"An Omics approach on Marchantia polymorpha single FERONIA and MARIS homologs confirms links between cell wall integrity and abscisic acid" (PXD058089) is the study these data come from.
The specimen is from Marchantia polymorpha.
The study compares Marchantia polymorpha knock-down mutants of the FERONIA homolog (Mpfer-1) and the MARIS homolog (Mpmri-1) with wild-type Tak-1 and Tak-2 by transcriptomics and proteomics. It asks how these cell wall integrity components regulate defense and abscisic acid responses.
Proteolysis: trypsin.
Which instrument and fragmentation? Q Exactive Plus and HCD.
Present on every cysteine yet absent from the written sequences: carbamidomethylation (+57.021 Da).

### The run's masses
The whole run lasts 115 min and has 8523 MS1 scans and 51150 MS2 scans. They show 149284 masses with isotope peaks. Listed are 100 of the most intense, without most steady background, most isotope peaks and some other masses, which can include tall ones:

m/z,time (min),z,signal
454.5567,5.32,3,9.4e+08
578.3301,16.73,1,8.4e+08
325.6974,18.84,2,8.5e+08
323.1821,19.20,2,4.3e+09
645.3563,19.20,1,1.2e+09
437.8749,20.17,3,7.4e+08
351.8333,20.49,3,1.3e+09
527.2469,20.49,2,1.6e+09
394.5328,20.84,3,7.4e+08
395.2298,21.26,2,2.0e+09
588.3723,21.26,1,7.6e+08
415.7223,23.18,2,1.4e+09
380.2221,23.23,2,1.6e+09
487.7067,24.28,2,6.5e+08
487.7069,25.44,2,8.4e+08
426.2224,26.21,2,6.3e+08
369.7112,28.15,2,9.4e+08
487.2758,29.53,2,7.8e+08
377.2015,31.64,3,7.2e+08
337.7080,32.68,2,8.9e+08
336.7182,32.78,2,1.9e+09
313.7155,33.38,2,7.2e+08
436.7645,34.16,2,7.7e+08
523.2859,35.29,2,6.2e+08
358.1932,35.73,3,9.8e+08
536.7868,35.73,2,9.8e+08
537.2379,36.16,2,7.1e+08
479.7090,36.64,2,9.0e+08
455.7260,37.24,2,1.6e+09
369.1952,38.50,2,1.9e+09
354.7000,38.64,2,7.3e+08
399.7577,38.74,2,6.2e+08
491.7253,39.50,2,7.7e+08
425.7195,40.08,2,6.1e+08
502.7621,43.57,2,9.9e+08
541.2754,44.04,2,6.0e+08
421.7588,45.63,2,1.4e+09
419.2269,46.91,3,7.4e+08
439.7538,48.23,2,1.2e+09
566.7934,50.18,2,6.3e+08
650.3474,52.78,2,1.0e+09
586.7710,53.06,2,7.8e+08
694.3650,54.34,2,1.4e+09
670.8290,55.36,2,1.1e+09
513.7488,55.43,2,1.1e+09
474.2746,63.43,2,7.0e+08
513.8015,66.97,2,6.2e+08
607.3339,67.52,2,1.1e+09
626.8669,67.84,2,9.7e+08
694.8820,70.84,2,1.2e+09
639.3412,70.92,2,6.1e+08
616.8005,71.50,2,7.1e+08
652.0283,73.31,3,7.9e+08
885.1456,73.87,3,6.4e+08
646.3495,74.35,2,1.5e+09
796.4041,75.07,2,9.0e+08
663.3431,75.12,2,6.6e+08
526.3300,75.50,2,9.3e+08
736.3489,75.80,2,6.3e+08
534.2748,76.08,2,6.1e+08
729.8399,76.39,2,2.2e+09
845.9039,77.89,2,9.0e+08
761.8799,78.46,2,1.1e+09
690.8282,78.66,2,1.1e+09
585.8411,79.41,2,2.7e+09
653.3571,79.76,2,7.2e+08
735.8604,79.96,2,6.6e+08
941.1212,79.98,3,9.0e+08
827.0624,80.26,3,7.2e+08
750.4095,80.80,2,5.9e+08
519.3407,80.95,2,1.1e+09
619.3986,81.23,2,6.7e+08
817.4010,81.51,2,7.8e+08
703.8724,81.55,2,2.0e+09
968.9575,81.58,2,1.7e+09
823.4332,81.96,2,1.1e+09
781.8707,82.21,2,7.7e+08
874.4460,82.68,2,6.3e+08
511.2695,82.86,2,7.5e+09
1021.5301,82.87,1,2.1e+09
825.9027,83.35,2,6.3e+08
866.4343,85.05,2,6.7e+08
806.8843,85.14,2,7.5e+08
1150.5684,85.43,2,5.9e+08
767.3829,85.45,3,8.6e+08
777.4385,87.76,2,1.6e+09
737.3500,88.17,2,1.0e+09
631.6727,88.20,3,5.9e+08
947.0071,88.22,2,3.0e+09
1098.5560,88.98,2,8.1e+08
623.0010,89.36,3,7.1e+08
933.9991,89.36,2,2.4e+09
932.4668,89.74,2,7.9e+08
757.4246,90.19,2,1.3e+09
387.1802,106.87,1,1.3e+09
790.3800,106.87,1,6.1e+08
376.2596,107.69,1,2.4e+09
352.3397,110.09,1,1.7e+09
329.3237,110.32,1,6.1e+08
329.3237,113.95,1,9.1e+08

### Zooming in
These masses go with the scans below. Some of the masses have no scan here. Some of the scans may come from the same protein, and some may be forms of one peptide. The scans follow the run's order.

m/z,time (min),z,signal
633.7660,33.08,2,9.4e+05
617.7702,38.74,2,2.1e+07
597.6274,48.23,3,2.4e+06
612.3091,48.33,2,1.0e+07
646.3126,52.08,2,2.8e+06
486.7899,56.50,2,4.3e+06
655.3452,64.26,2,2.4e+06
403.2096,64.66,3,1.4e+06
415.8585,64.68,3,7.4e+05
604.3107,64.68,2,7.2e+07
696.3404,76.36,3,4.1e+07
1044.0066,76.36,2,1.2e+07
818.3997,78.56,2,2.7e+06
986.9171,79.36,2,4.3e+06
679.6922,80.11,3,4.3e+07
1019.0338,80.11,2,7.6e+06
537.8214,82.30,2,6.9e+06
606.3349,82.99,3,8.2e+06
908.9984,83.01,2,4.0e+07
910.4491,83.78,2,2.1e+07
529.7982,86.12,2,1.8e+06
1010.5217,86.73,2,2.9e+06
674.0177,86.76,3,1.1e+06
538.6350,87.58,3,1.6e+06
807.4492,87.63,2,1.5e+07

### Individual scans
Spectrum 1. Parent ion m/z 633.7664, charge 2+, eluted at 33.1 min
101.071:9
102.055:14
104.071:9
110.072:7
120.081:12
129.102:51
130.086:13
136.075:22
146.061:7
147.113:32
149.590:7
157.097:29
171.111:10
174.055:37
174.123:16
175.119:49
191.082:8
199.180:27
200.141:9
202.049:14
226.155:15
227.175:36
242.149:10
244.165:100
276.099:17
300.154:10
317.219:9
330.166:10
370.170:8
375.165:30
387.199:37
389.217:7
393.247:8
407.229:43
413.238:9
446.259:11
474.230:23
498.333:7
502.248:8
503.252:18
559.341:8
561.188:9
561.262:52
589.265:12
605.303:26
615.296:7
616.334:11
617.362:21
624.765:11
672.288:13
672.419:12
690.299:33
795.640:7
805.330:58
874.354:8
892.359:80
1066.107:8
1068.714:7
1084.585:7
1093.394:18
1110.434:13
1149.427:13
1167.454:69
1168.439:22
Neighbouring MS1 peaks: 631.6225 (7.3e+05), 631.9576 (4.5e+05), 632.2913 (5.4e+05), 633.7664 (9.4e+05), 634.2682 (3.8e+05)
Top hit: VGW(diox)SDESSPDR (confidence 90%)
Source protein: Uncharacterized protein (AXG93_399s1250, A0A176WL04)
Peak assignments: immonium E 102.055 | a2 129.102 | b2 157.097 | y1 175.119 | int. GW(diox) 276.099 | y3-NH3 370.170 | b3 375.165 | y3 387.199 | y4 474.230 | y5 561.262 | precursor-H2O++ 624.765 | y6-H2O 672.288 | y6 690.299 | y7 805.330 | y8-H2O 874.354 | y8 892.359 | y9-NH3 1093.394 | y9 1110.434 | y10 1167.454

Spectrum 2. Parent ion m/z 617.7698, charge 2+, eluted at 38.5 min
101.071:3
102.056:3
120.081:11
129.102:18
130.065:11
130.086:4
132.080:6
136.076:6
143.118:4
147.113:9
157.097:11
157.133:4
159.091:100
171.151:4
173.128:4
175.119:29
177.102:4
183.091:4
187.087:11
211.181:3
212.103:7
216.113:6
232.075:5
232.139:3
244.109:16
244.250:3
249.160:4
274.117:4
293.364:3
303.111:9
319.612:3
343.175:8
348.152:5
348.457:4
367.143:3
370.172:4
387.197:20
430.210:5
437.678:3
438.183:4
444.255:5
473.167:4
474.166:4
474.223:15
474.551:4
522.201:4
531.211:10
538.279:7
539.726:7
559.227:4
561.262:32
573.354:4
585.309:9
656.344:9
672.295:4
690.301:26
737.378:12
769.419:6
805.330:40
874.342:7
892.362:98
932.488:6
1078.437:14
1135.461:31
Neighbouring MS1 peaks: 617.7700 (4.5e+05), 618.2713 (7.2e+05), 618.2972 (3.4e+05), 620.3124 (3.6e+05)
Against scan 1, the neutral mass is about 31.99 Da lighter. Shared peaks include scan 1's b2, y1, y3, y5, y6, y7 and y8. Moved by the same mass: that scan's b3 to 343.175, y9 to 1078.437, y10 to 1135.461.
Top hit: VGWSDESSPDR (confidence 99%)
Source protein: Uncharacterized protein (AXG93_399s1250, A0A176WL04)
Peak assignments: immonium E 102.056 | a2 129.102 | b2 157.097 | immonium W 159.091 | y1 175.119 | int. GW-CO 216.113 | int. GW 244.109 | int. WS 274.117 | b3 343.175 | y3-NH3 370.172 | y3 387.197 | b4 430.210 | y8-H2O++ 437.678 | y9-NH3++ 531.211 | y9++ 539.726 | y10-H2O++ 559.227 | y5 561.262 | y6-H2O 672.295 | y6 690.301 | y7 805.330 | y8-H2O 874.342 | y8 892.362 | y9 1078.437 | y10 1135.461

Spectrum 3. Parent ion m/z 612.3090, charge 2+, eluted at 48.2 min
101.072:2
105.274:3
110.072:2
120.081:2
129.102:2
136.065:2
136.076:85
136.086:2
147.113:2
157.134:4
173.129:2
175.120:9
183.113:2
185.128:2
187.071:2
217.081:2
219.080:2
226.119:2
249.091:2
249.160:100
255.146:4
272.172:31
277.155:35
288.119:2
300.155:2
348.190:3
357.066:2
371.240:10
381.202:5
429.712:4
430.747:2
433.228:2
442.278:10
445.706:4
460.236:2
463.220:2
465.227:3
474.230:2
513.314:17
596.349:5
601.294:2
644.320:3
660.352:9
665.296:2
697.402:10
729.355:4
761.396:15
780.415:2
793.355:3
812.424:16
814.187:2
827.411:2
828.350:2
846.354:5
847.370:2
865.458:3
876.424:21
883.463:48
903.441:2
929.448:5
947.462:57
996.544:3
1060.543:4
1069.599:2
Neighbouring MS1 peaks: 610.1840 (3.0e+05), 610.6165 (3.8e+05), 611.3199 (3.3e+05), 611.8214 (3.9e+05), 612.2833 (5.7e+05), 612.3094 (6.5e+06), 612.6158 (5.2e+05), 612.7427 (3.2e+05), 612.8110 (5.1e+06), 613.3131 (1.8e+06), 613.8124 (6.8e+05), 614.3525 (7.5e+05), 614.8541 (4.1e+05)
Top hit: YLADTM(ox)AAVPR (confidence 99%)
Source protein: Eukaryotic translation initiation factor 3 subunit F (AXG93_3719s1290, A0A176VM70)
Peak assignments: immonium Y 136.076 | int. LA-CO 157.134 | y1 175.120 | int. LA 185.128 | int. AD 187.071 | int. DT 217.081 | int. M(ox)A 219.080 | int. TM(ox) 249.091 | a2 249.160 | y2-NH3 255.146 | y2 272.172 | b2 277.155 | int. ADT 288.119 | int. LAD 300.155 | b3 348.190 | y3 371.240 | y7++ 381.202 | y8-H2O++ 429.712 | y4 442.278 | b4 463.220 | y9-H2O++ 465.227 | y9++ 474.230 | y5 513.314 | y6-CH4SO 596.349 | y6 660.352 | y7-CH4SO 697.402 | y7 761.396 | y8-CH4SO 812.424 | y8 876.424 | y9-CH4SO 883.463 | y9-H2O 929.448 | y9 947.462 | y10-CH4SO 996.544 | y10 1060.543

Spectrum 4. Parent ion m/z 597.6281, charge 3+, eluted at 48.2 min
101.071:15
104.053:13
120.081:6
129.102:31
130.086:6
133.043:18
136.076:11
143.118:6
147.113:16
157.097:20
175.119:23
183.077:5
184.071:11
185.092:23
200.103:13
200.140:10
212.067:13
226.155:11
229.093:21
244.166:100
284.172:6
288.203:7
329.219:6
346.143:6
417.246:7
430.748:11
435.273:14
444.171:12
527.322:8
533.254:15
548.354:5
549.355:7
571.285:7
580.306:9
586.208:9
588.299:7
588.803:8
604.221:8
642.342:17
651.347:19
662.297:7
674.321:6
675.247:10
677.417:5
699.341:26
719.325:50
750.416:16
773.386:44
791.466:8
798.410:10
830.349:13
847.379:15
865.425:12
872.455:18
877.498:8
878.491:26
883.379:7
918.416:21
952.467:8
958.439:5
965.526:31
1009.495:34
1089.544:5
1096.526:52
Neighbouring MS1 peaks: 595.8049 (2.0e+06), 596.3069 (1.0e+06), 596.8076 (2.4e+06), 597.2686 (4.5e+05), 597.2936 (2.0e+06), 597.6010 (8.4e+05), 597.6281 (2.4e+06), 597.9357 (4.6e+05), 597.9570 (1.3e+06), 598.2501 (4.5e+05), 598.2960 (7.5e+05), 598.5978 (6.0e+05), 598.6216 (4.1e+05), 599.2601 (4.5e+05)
Top hit: unidentified

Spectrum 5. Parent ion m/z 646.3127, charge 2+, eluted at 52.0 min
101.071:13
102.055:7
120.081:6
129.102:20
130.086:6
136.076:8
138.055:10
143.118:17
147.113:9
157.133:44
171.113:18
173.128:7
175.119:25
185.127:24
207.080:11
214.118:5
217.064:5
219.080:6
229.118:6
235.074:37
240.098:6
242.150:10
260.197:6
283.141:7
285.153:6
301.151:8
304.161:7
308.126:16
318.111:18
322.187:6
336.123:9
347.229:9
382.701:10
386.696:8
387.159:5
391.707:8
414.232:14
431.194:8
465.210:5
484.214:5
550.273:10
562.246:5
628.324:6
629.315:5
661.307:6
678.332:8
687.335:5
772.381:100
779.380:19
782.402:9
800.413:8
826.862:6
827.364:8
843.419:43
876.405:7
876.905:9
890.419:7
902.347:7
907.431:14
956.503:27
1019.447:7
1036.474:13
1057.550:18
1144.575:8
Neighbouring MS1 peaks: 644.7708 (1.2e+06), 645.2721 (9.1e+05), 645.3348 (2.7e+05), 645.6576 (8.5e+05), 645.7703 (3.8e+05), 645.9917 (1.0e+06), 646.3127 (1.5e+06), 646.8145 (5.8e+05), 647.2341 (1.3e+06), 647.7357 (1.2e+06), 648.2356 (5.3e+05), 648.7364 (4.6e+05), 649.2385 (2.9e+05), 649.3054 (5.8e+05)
Top hit: M(ox)STLAPLEEER (confidence 99%)
Source protein: Uncharacterized protein (AXG93_399s1250, A0A176WL04)
Peak assignments: immonium E 102.055 | int. LA-CO 157.133 | y1 175.119 | int. LA 185.127 | a2 207.080 | b2-H2O 217.064 | b2 235.074 | y2 304.161 | a3 308.126 | b3-H2O 318.111 | b3 336.123 | y6++ 386.696 | b4-H2O 431.194 | y4 562.246 | y6 772.381 | y7 843.419 | y8 956.503 | y9 1057.550 | y10 1144.575

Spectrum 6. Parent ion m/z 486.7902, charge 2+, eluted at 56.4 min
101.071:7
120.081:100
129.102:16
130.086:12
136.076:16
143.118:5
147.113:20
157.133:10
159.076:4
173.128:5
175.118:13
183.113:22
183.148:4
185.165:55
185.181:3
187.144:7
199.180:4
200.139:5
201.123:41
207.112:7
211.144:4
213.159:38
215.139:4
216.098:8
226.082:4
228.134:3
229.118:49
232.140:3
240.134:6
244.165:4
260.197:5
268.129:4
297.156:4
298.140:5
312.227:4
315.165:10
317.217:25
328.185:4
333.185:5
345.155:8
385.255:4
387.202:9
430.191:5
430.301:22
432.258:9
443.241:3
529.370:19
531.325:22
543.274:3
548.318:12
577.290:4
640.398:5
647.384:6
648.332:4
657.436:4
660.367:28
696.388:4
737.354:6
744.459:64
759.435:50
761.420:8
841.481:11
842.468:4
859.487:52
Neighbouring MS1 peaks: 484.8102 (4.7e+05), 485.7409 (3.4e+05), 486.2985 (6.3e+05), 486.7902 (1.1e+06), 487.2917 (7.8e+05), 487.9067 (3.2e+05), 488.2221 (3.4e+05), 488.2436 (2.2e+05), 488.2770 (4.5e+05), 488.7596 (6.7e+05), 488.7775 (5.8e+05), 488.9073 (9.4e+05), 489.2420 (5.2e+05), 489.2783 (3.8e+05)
Top hit: LDSQVIGLK (confidence 99%)
Source protein: Uncharacterized protein (AXG93_399s1250, A0A176WL04)
Peak assignments: immonium Q 101.071 | y1-H2O 129.102 | y1-NH3 130.086 | y1 147.113 | a2 201.123 | b2 229.118 | y2 260.197 | int. SQV-H2O 297.156 | b3-H2O 298.140 | int. SQV 315.165 | y3 317.217 | int. DSQV 430.191 | y4 430.301 | y5 529.370 | b5 543.274 | y6-NH3 640.398 | y7 744.459 | y8-H2O 841.481 | y8-NH3 842.468 | y8 859.487

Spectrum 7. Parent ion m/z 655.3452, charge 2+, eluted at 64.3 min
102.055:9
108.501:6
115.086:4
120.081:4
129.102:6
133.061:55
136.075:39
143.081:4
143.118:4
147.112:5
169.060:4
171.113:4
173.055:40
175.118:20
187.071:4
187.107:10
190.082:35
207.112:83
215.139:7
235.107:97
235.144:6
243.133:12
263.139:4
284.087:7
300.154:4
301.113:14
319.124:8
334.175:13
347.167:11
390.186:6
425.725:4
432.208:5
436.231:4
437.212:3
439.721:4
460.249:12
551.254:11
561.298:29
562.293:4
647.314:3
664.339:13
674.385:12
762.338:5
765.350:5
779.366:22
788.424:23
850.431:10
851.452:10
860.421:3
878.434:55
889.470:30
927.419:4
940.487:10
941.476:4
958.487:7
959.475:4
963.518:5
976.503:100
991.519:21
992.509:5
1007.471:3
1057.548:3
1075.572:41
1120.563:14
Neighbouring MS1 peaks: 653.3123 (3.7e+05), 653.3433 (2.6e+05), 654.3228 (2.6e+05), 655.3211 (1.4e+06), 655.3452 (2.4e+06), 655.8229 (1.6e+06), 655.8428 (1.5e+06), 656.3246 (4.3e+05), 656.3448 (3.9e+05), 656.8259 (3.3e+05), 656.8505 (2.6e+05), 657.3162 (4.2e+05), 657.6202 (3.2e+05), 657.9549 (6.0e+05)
Top hit: AYVSTNLTLGDR (confidence 90%)
Source protein: Eukaryotic translation initiation factor 3 subunit F (AXG93_3719s1290, A0A176VM70)
Peak assignments: immonium Y 136.075 | int. LG-CO 143.118 | int. LG 171.113 | int. GD 173.055 | y1 175.118 | int. VS 187.107 | a2 207.112 | int. LT 215.139 | b2 235.107 | int. YV-CO 235.144 | int. YV 263.139 | b3 334.175 | y3 347.167 | y8-H2O++ 436.231 | y4 460.249 | y5 561.298 | y6 674.385 | y7 788.424 | b8 850.431 | y8 889.470 | y9-H2O 958.487 | y9-NH3 959.475 | b9 963.518 | y9 976.503 | y10 1075.572

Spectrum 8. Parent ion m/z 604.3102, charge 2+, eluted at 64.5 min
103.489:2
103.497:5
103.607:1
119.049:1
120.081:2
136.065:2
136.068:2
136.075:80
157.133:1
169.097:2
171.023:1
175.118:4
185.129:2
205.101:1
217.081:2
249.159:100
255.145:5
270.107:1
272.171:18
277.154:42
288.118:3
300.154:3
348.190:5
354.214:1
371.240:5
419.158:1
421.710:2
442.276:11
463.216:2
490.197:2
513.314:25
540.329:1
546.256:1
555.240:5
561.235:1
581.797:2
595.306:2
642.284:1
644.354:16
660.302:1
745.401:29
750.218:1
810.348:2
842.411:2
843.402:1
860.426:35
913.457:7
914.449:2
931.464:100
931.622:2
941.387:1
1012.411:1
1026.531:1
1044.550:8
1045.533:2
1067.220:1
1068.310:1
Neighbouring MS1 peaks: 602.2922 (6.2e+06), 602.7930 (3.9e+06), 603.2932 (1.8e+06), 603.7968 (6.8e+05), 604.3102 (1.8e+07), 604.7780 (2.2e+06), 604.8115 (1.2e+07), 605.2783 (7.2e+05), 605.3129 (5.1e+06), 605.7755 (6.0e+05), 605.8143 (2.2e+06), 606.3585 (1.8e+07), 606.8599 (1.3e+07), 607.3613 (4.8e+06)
Compared with scan 3, this peptide measures about 16.00 Da lighter. The peaks in common include that scan's b2, b3, b4, y1, y2, y3, y4 and y5. Moved by the same mass: that scan's y6 to 644.354, y7 to 745.401, y8 to 860.426, y9 to 931.464, y10 to 1044.550.
Top hit: YLADTMAAVPR (confidence 99%)
Source protein: Eukaryotic translation initiation factor 3 subunit F (AXG93_3719s1290, A0A176VM70)
Peak assignments: immonium Y 136.075 | int. LA-CO 157.133 | y1 175.118 | int. LA 185.129 | int. DT 217.081 | a2 249.159 | y2-NH3 255.145 | int. ADT-H2O 270.107 | y2 272.171 | b2 277.154 | int. ADT 288.118 | int. LAD 300.154 | b3 348.190 | y3-NH3 354.214 | y3 371.240 | int. ADTM 419.158 | y8-H2O++ 421.710 | y4 442.276 | b4 463.216 | y5 513.314 | b5-H2O 546.256 | precursor-H2O++ 595.306 | y6 644.354 | y7 745.401 | y8-H2O 842.411 | y8-NH3 843.402 | y8 860.426 | y9-H2O 913.457 | y9 931.464 | y10-H2O 1026.531 | y10 1044.550

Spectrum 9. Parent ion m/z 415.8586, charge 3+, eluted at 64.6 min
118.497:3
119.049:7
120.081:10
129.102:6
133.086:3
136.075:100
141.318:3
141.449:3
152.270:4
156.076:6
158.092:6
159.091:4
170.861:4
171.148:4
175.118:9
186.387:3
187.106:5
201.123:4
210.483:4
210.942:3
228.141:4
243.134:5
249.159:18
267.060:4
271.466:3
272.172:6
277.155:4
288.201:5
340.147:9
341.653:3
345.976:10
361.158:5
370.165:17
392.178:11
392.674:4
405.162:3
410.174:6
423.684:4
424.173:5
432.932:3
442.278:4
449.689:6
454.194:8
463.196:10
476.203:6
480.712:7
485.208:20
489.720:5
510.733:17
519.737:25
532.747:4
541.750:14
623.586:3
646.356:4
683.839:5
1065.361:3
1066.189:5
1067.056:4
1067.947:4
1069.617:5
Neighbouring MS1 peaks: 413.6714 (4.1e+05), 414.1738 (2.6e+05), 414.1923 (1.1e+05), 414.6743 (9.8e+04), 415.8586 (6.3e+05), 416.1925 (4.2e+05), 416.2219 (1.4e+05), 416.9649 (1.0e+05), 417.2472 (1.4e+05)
Top hit: not identified

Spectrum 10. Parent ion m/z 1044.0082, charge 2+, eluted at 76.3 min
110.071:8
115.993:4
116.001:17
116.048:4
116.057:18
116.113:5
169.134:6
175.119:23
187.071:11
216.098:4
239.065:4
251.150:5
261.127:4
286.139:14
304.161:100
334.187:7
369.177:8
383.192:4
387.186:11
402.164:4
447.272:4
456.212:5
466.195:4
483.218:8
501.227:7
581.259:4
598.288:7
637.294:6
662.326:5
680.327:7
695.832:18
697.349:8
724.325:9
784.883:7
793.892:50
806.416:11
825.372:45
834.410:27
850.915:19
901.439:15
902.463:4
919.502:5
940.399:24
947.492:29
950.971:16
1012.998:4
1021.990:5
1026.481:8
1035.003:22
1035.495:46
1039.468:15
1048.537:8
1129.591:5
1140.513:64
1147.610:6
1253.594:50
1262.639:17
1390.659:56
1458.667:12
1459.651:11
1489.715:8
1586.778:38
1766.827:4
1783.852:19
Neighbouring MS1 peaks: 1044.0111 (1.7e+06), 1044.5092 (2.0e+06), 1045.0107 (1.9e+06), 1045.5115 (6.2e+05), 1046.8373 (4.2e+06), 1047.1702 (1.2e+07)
Top hit: GEVTNPVHLTVDTSFADER (confidence 99%)
Source protein: Eukaryotic translation initiation factor 3 subunit F (AXG93_3719s1290, A0A176VM70)
Peak assignments: immonium H 110.071 | y1 175.119 | b2 187.071 | int. TN 216.098 | int. HL 251.150 | b3 286.139 | y2 304.161 | int. PVH 334.187 | b4-H2O 369.177 | b4 387.186 | y3-NH3 402.164 | int. PVHL 447.272 | b5-H2O 483.218 | b5 501.227 | b6-NH3 581.259 | b6 598.288 | y5 637.294 | b7-NH3 680.327 | y12++ 695.832 | b7 697.349 | y6 724.325 | y14-H2O++ 784.883 | y14++ 793.892 | a8 806.416 | y7 825.372 | b8 834.410 | y15++ 850.915 | y16++ 901.439 | a9 919.502 | y8 940.399 | b9 947.492 | y17++ 950.971 | precursor-H2O++ 1035.003 | precursor-NH3++ 1035.495 | y9 1039.468 | b10 1048.537 | b11-H2O 1129.591 | y10 1140.513 | b11 1147.610 | y11 1253.594 | b12 1262.639 | y12 1390.659 | y13 1489.715 | y14 1586.778 | b17-NH3 1766.827 | b17 1783.852

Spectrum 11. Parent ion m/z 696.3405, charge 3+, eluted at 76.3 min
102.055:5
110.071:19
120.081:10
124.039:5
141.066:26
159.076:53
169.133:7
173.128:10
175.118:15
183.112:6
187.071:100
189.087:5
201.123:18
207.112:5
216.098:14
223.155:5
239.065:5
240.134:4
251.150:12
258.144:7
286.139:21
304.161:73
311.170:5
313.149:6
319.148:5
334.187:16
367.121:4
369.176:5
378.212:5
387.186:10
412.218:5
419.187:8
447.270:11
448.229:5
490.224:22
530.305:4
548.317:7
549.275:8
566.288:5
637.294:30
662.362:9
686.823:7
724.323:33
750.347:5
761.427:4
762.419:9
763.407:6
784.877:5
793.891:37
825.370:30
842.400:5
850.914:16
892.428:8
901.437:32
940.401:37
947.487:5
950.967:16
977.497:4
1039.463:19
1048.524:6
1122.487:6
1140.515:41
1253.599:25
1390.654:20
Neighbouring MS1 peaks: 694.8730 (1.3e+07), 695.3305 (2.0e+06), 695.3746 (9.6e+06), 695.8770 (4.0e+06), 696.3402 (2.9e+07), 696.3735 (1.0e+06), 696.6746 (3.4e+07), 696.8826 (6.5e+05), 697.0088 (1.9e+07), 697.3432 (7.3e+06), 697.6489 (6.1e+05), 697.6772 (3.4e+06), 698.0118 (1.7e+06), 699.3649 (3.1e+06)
Same neutral mass as scan 10, at another charge and at about the same time. Shared peaks include scan 10's y9, y10, y11, y12, y14++, y15++, y16++ and y17++.
Top hit: GEVTNPVHLTVDTSFADER (confidence 99%)
Source protein: Eukaryotic translation initiation factor 3 subunit F (AXG93_3719s1290, A0A176VM70)
Peak assignments: immonium E 102.055 | immonium H 110.071 | immonium F 120.081 | a2 159.076 | int. VT-CO 173.128 | y1 175.118 | int. VT-H2O 183.112 | b2 187.071 | int. TS 189.087 | int. VT 201.123 | int. TN 216.098 | int. HL-CO 223.155 | int. HL 251.150 | a3 258.144 | b3 286.139 | y2 304.161 | int. NPV 311.170 | int. TNP 313.149 | y5++ 319.148 | int. PVH 334.187 | b4-H2O 369.176 | b4 387.186 | int. VTNP 412.218 | y3 419.187 | int. PVHL 447.270 | int. NPVH 448.229 | y4 490.224 | int. PVHLT 548.317 | y5 637.294 | y12-H2O++ 686.823 | y6 724.323 | y14-H2O++ 784.877 | y14++ 793.891 | y7 825.370 | y15-NH3++ 842.400 | y15++ 850.914 | b17++ 892.428 | y16++ 901.437 | y8 940.401 | b9 947.487 | y17++ 950.967 | y9 1039.463 | y10 1140.515 | y11 1253.599 | y12 1390.654

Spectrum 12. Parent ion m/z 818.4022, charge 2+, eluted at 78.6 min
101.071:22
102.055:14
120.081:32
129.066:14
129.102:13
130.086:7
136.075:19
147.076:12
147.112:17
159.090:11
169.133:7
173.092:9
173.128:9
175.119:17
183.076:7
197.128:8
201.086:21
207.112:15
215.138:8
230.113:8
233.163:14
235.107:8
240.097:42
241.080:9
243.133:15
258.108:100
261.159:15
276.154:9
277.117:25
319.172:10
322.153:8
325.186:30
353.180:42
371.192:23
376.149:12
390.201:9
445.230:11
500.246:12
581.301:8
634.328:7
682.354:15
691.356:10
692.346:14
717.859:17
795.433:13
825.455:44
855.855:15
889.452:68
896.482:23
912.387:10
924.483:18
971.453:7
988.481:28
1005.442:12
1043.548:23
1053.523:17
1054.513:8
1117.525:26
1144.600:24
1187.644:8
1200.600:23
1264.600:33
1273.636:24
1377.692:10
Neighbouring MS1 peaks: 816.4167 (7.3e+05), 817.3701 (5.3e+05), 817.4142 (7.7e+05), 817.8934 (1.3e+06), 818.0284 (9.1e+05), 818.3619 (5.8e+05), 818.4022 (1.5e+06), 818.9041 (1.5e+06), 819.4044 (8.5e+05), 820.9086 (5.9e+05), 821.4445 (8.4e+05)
Top hit: AYQETFTLTYVSGR (confidence 99%)
Source protein: Uncharacterized protein (AXG93_399s1250, A0A176WL04)
Peak assignments: immonium Q 101.071 | immonium E 102.055 | immonium F 120.081 | immonium Y 136.075 | y1 175.119 | a2 207.112 | b2 235.107 | y3 319.172 | y5 581.301 | y6 682.354 | y12-H2O++ 692.346 | y7 795.433 | y8 896.482 | y9 1043.548 | y10 1144.600 | y11 1273.636

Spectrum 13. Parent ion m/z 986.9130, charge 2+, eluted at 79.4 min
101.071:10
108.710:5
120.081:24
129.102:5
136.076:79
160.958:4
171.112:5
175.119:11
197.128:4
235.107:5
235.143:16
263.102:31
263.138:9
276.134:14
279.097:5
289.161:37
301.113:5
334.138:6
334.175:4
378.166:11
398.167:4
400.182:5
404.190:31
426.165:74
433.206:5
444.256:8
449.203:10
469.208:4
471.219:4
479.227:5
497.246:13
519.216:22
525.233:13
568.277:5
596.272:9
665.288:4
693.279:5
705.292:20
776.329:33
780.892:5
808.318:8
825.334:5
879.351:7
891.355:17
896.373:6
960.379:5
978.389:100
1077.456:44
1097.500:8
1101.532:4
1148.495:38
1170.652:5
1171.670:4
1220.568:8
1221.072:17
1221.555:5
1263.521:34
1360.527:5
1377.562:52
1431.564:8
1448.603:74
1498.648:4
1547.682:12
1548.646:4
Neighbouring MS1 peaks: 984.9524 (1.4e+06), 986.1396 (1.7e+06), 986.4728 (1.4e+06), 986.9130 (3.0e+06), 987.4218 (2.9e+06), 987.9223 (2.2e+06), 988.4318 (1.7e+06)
Top hit: FDYVANDAVSDAWDDNR (confidence 90%)
Source protein: Uncharacterized protein (AXG93_399s1250, A0A176WL04)
Peak assignments: immonium F 120.081 | immonium Y 136.076 | int. VA 171.112 | y1 175.119 | a2 235.107 | int. YV-CO 235.143 | b2 263.102 | int. YV 263.138 | int. DY 279.097 | y2 289.161 | int. AND 301.113 | int. YVA 334.175 | int. DYV 378.166 | a3 398.167 | int. VAND 400.182 | y3 404.190 | b3 426.165 | int. DYVA 449.203 | y4 519.216 | b4 525.233 | a5 568.277 | b5 596.272 | y5 705.292 | y6 776.329 | b7-NH3 808.318 | b7 825.334 | b8-NH3 879.351 | y7 891.355 | b8 896.373 | y8-H2O 960.379 | y8 978.389 | y9 1077.456 | y10 1148.495 | y11 1263.521 | y12-NH3 1360.527 | y12 1377.562 | y13-NH3 1431.564 | y13 1448.603 | y14 1547.682

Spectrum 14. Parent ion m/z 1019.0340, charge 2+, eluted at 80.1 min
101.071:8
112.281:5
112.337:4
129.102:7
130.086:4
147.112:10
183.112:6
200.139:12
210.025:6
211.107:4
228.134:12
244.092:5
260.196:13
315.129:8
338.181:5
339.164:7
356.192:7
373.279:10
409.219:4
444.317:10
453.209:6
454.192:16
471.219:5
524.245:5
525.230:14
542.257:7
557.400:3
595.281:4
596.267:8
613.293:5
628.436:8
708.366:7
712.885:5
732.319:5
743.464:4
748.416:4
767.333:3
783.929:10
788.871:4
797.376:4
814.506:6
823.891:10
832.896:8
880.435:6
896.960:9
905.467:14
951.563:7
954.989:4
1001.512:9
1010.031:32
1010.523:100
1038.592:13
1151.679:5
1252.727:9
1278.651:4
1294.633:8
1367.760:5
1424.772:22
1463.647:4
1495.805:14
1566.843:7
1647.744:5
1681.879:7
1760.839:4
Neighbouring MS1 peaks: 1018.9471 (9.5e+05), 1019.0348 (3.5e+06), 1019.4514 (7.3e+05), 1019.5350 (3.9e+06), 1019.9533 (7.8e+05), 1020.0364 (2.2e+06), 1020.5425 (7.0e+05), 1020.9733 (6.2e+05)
Top hit: QVQDAAGDTLSHADALALIK (confidence 99%)
Source protein: Uncharacterized protein (AXG93_399s1250, A0A176WL04)
Peak assignments: a1 101.071 | y1-H2O 129.102 | y1-NH3 130.086 | y1 147.112 | a2 200.139 | b2-NH3 211.107 | b2 228.134 | int. QD 244.092 | y2 260.196 | int. QDA 315.129 | b3-H2O 338.181 | b3-NH3 339.164 | b3 356.192 | y3 373.279 | int. LSHA 409.219 | y4 444.317 | b4-H2O 453.209 | b4-NH3 454.192 | b4 471.219 | b5-H2O 524.245 | b5-NH3 525.230 | b5 542.257 | y5 557.400 | b6-H2O 595.281 | b6-NH3 596.267 | b6 613.293 | y6 628.436 | y14++ 712.885 | b15-NH3++ 732.319 | y7 743.464 | y15++ 748.416 | b8-H2O 767.333 | y16++ 783.929 | b16-NH3++ 788.871 | b16++ 797.376 | y8 814.506 | b17-H2O++ 823.891 | b17++ 832.896 | b18-H2O++ 880.435 | y18-NH3++ 896.960 | y18++ 905.467 | y9 951.563 | precursor-H2O++ 1010.031 | precursor-NH3++ 1010.523 | y10 1038.592 | y11 1151.679 | y12 1252.727 | y13 1367.760 | y14 1424.772 | b15-NH3 1463.647 | y15 1495.805 | y16 1566.843 | b17-NH3 1647.744 | y17 1681.879 | b18-NH3 1760.839

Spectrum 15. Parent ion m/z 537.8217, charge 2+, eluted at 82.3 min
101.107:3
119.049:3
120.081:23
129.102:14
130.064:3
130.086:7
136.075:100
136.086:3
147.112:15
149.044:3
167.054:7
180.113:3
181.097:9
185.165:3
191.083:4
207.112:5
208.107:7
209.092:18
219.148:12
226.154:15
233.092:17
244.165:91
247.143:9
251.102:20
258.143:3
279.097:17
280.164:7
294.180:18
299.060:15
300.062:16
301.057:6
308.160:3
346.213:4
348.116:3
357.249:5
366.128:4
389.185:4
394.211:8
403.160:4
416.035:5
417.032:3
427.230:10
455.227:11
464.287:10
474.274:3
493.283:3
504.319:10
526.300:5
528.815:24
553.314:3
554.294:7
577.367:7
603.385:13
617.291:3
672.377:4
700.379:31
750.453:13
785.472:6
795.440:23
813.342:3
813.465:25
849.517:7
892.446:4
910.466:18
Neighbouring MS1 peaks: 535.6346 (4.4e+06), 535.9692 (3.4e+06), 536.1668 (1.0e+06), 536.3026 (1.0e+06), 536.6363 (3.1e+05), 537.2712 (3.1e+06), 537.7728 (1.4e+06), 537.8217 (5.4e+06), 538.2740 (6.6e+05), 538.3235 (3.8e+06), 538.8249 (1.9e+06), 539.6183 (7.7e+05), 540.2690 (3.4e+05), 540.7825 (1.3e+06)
Top hit: QPVFVFIPK (confidence 99%)
Source protein: Uncharacterized protein (AXG93_399s1250, A0A176WL04)
Peak assignments: immonium K 101.107 | immonium F 120.081 | y1-H2O 129.102 | y1-NH3 130.086 | y1 147.112 | b2-H2O 208.107 | b2-NH3 209.092 | int. VF-CO 219.148 | y2-H2O 226.154 | y2 244.165 | int. VF 247.143 | b3-NH3 308.160 | int. VFV 346.213 | y3 357.249 | int. FVF 394.211 | b4-NH3 455.227 | int. VFVF 493.283 | y4 504.319 | precursor-H2O++ 528.815 | b5-H2O 553.314 | b5-NH3 554.294 | y5 603.385 | b6-H2O 700.379 | y6 750.453 | b7-H2O 813.465 | y7 849.517
Probably mixed in: YDSMLGIFK/2 at m/z 537.27, with b2 279.097 | y2 294.180 | b3 366.128 | y4 464.287 | y5 577.367 | y7 795.440 | y8 910.466

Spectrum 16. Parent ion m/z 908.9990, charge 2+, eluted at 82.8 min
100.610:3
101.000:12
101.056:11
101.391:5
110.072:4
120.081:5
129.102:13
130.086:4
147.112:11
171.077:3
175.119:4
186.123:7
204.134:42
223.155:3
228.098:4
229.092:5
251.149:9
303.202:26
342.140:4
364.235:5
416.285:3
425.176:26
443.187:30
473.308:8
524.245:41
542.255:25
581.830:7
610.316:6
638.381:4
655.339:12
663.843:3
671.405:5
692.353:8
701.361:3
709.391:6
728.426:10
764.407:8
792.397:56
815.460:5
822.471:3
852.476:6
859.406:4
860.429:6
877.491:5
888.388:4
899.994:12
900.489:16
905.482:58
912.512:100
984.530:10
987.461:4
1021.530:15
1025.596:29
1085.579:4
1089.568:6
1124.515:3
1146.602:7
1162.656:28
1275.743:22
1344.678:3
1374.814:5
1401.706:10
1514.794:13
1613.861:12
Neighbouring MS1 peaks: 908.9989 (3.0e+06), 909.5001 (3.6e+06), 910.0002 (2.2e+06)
Top hit: (ac)-AGGNTVLHLPSGPTGLVGK (confidence 99%)
Source protein: Eukaryotic translation initiation factor 3 subunit F (AXG93_3719s1290, A0A176VM70)
Peak assignments: immonium H 110.072 | y1-H2O 129.102 | y1-NH3 130.086 | y1 147.112 | b2 171.077 | y2-H2O 186.123 | y2 204.134 | int. LH-CO 223.155 | b3 228.098 | int. GGN 229.092 | int. LH 251.149 | y3 303.202 | b4 342.140 | int. LHL 364.235 | y4 416.285 | b5-H2O 425.176 | b5 443.187 | y5 473.308 | b6-H2O 524.245 | b6 542.255 | y12++ 581.830 | b7 655.339 | b14-H2O++ 663.843 | y7 671.405 | b15-H2O++ 692.353 | b15++ 701.361 | y8 728.426 | a8 764.407 | b8 792.397 | y9 815.460 | y18++ 852.476 | a9 877.491 | precursor-H2O++ 899.994 | precursor-NH3++ 900.489 | b9 905.482 | y10 912.512 | b10-H2O 984.530 | y11 1025.596 | b11 1089.568 | y12 1162.656 | y13 1275.743 | b14 1344.678 | y14 1374.814 | b15 1401.706 | b16 1514.794 | b17 1613.861

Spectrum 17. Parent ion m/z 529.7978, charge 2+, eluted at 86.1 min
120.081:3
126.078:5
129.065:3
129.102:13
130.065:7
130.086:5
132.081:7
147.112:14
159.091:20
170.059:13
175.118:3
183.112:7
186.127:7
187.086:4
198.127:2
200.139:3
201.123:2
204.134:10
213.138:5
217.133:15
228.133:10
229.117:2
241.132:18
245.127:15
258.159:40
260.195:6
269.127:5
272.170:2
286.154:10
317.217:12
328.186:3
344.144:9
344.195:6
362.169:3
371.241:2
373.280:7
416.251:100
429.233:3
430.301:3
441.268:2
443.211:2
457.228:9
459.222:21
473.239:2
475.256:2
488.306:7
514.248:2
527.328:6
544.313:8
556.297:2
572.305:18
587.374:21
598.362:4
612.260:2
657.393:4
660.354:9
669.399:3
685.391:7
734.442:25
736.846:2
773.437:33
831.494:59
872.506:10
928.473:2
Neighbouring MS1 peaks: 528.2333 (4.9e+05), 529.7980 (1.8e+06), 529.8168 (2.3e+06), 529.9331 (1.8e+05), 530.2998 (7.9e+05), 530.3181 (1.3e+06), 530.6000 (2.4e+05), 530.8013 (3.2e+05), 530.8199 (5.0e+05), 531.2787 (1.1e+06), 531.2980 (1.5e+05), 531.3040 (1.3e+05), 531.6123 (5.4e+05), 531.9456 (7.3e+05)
Top hit: WVIDDIIGK (confidence 99%)
Source protein: Uncharacterized protein (AXG93_399s1250, A0A176WL04)
Peak assignments: y1-H2O 129.102 | y1-NH3 130.086 | y1 147.112 | immonium W 159.091 | y2 204.134 | a2 258.159 | b2 286.154 | y3 317.217 | int. VID 328.186 | int. IDD 344.144 | a3 371.241 | y4 430.301 | int. VIDD 443.211 | int. IDDI 457.228 | y6 660.354 | y7 773.437 | y8 872.506
Probably mixed in: AGVPFVDILK/2 at m/z 529.82, with b2 129.065 | b3 228.133 | y2 260.195 | y3 373.280 | y4 488.306 | y5 587.374 | y6 734.442 | y7 831.494

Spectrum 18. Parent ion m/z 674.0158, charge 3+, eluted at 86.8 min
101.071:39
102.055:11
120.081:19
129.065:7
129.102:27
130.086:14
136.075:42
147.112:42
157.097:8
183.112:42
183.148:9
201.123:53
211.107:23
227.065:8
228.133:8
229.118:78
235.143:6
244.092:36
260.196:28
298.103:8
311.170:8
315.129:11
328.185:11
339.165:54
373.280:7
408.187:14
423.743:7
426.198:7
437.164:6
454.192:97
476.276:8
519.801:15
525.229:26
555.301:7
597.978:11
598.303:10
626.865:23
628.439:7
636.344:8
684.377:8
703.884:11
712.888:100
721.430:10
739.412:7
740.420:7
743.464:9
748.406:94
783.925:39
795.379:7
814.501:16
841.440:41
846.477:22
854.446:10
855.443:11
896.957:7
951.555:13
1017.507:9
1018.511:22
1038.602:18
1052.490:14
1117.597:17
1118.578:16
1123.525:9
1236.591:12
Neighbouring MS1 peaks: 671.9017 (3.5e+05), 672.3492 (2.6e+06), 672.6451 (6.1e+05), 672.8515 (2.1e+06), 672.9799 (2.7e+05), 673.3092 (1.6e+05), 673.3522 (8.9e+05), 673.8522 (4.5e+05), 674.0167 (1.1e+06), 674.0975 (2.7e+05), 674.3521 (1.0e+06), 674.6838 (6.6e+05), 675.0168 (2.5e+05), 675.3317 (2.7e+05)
Relative to scan 14, the neutral mass is about 17.03 Da lighter. Shared peaks include that scan's y3, y6, y7, y8, y9, y14++, y15++ and y16++. Moved by the same mass: scan 14's b2 to 211.107, b3 to 339.165, b4 to 454.192, b5 to 525.229.
Top hit: (pyro)-QVQDAAGDTLSHADALALIK (confidence 99%)
Source protein: Uncharacterized protein (AXG93_399s1250, A0A176WL04)
Peak assignments: immonium Q 101.071 | int. AG 129.065 | y1-H2O 129.102 | y1-NH3 130.086 | y1 147.112 | a2 183.112 | int. LS 201.123 | b2 211.107 | int. VQ 228.133 | int. QD 244.092 | y2 260.196 | a3 311.170 | int. QDA 315.129 | b3 339.165 | y3 373.280 | a4 426.198 | b4-NH3 437.164 | b4 454.192 | y10++ 519.801 | b5 525.229 | y12++ 626.865 | y6 628.439 | y13++ 684.377 | y14-H2O++ 703.884 | y14++ 712.888 | y7 743.464 | y15++ 748.406 | y16++ 783.925 | y8 814.501 | y17++ 841.440 | y18-NH3++ 896.957 | y9 951.555

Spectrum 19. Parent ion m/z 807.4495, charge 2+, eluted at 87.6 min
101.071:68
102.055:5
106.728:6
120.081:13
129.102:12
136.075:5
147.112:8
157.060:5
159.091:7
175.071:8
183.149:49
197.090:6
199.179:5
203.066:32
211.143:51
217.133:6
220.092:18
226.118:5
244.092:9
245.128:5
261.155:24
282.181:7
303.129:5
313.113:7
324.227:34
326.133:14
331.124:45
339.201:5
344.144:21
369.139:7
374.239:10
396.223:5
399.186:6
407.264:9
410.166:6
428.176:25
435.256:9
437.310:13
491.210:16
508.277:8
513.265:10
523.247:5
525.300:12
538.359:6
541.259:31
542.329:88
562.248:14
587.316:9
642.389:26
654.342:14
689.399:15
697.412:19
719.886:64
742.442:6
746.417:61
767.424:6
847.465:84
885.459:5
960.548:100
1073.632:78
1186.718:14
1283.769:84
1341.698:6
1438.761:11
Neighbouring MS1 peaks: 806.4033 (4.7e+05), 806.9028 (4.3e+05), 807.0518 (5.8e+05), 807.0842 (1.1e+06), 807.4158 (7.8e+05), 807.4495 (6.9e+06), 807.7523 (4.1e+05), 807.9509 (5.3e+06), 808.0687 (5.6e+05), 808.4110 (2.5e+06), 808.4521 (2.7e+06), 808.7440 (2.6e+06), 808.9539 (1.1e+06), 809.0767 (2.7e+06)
Top hit: SDQPIILTGFPALNK (confidence 99%)
Source protein: Uncharacterized protein (AXG93_399s1250, A0A176WL04)
Peak assignments: immonium Q 101.071 | immonium F 120.081 | y1-H2O 129.102 | y1 147.112 | a2 175.071 | int. PI-CO 183.149 | b2 203.066 | int. PI 211.143 | int. FP-CO 217.133 | int. QP 226.118 | int. DQ 244.092 | int. FP 245.128 | y2 261.155 | int. PAL 282.181 | a3 303.129 | b3-H2O 313.113 | int. PII 324.227 | b3 331.124 | int. QPI 339.201 | y3 374.239 | int. PALN 396.223 | b4-H2O 410.166 | b4 428.176 | int. PIIL 437.310 | a5 513.265 | b5-H2O 523.247 | y5-NH3 525.300 | int. PIILT 538.359 | b5 541.259 | y5 542.329 | y12++ 642.389 | b6 654.342 | y6 689.399 | y13-H2O++ 697.412 | y7 746.417 | b7 767.424 | y8 847.465 | y9 960.548 | y10 1073.632 | y11 1186.718 | y12 1283.769

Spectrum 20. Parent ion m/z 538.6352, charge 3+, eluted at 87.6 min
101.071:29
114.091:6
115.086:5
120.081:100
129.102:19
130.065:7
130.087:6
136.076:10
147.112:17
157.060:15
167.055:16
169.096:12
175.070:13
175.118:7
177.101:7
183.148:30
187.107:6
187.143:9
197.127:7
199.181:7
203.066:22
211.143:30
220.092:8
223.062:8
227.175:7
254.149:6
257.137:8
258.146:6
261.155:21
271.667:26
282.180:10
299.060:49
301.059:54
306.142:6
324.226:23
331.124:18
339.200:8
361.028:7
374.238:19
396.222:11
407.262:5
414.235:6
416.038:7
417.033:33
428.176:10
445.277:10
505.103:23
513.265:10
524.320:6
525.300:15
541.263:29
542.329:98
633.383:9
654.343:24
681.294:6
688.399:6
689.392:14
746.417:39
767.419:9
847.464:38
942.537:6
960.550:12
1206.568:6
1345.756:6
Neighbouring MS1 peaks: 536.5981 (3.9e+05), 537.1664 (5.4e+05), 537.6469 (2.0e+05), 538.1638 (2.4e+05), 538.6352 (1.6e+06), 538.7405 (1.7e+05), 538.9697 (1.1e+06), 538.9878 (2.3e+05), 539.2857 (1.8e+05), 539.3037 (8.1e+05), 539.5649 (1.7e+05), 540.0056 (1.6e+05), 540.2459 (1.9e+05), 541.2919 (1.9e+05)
The same neutral mass as scan 19, in a different charge state and at about the same time. The peaks in common include scan 19's y1, y2, y3, y5, y6, y7, y8 and y9.
Top hit: SDQPIILTGFPALNK (confidence 99%)
Source protein: Uncharacterized protein (AXG93_399s1250, A0A176WL04)
Peak assignments: immonium Q 101.071 | immonium F 120.081 | y1-H2O 129.102 | y1-NH3 130.087 | y1 147.112 | int. PA 169.096 | a2 175.070 | int. PI-CO 183.148 | int. II-CO 199.181 | b2 203.066 | int. PI 211.143 | int. II 227.175 | y2 261.155 | y5++ 271.667 | int. PAL 282.180 | int. TGF 306.142 | int. PII 324.226 | b3 331.124 | int. QPI 339.200 | y3 374.238 | int. PALN 396.222 | b4 428.176 | y4 445.277 | a5 513.265 | y5-NH3 525.300 | b5 541.263 | y5 542.329 | y12-H2O++ 633.383 | b6 654.343 | y6 689.392 | y7 746.417 | b7 767.419 | y8 847.464 | y9-H2O 942.537 | y9 960.550

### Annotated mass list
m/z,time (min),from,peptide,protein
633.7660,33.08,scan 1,VGW(diox)SDESSPDR,Uncharacterized protein (A0A176WL04)
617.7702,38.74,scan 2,VGWSDESSPDR,Uncharacterized protein (A0A176WL04)
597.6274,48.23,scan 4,no label,-
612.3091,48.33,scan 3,YLADTM(ox)AAVPR,Eukaryotic translation initiation factor 3 subunit F (A0A176VM70)
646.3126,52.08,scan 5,M(ox)STLAPLEEER,Uncharacterized protein (A0A176WL04)
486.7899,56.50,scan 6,LDSQVIGLK,Uncharacterized protein (A0A176WL04)
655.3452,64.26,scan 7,AYVSTNLTLGDR,Eukaryotic translation initiation factor 3 subunit F (A0A176VM70)
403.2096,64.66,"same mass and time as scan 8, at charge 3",YLADTMAAVPR,Eukaryotic translation initiation factor 3 subunit F (A0A176VM70)
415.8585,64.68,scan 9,no label,-
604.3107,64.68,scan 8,YLADTMAAVPR,Eukaryotic translation initiation factor 3 subunit F (A0A176VM70)
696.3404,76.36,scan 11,GEVTNPVHLTVDTSFADER,Eukaryotic translation initiation factor 3 subunit F (A0A176VM70)
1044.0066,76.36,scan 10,GEVTNPVHLTVDTSFADER,Eukaryotic translation initiation factor 3 subunit F (A0A176VM70)
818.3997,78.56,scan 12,AYQETFTLTYVSGR,Uncharacterized protein (A0A176WL04)
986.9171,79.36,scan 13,FDYVANDAVSDAWDDNR,Uncharacterized protein (A0A176WL04)
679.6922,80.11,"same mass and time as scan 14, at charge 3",QVQDAAGDTLSHADALALIK,Uncharacterized protein (A0A176WL04)
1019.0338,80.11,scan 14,QVQDAAGDTLSHADALALIK,Uncharacterized protein (A0A176WL04)
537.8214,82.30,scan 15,QPVFVFIPK,Uncharacterized protein (A0A176WL04)
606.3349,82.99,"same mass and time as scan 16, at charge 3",(ac)-AGGNTVLHLPSGPTGLVGK,Eukaryotic translation initiation factor 3 subunit F (A0A176VM70)
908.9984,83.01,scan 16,(ac)-AGGNTVLHLPSGPTGLVGK,Eukaryotic translation initiation factor 3 subunit F (A0A176VM70)
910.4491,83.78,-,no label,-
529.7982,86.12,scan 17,WVIDDIIGK,Uncharacterized protein (A0A176WL04)
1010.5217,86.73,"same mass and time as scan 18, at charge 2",(pyro)-QVQDAAGDTLSHADALALIK,Uncharacterized protein (A0A176WL04)
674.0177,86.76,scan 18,(pyro)-QVQDAAGDTLSHADALALIK,Uncharacterized protein (A0A176WL04)
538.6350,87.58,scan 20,SDQPIILTGFPALNK,Uncharacterized protein (A0A176WL04)
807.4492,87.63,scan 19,SDQPIILTGFPALNK,Uncharacterized protein (A0A176WL04)

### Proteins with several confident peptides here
- Scans 1, 2, 5, 6, 12, 13, 14, 15, 17, 18, 19 and 20: 9 peptides of Uncharacterized protein (AXG93_399s1250, A0A176WL04). These scans cover residues 1115-1125, 1636-1646, 1679-1687, 1709-1722, 1741-1755, 1971-1979, 2035-2043, 2124-2143 and 2154-2170 of its 2243 residues.
- Scans 3, 7, 8, 10, 11 and 16: 4 peptides of Eukaryotic translation initiation factor 3 subunit F (AXG93_3719s1290, A0A176VM70). These scans cover residues 2-20, 121-139, 144-155 and 231-241 of its 285 residues.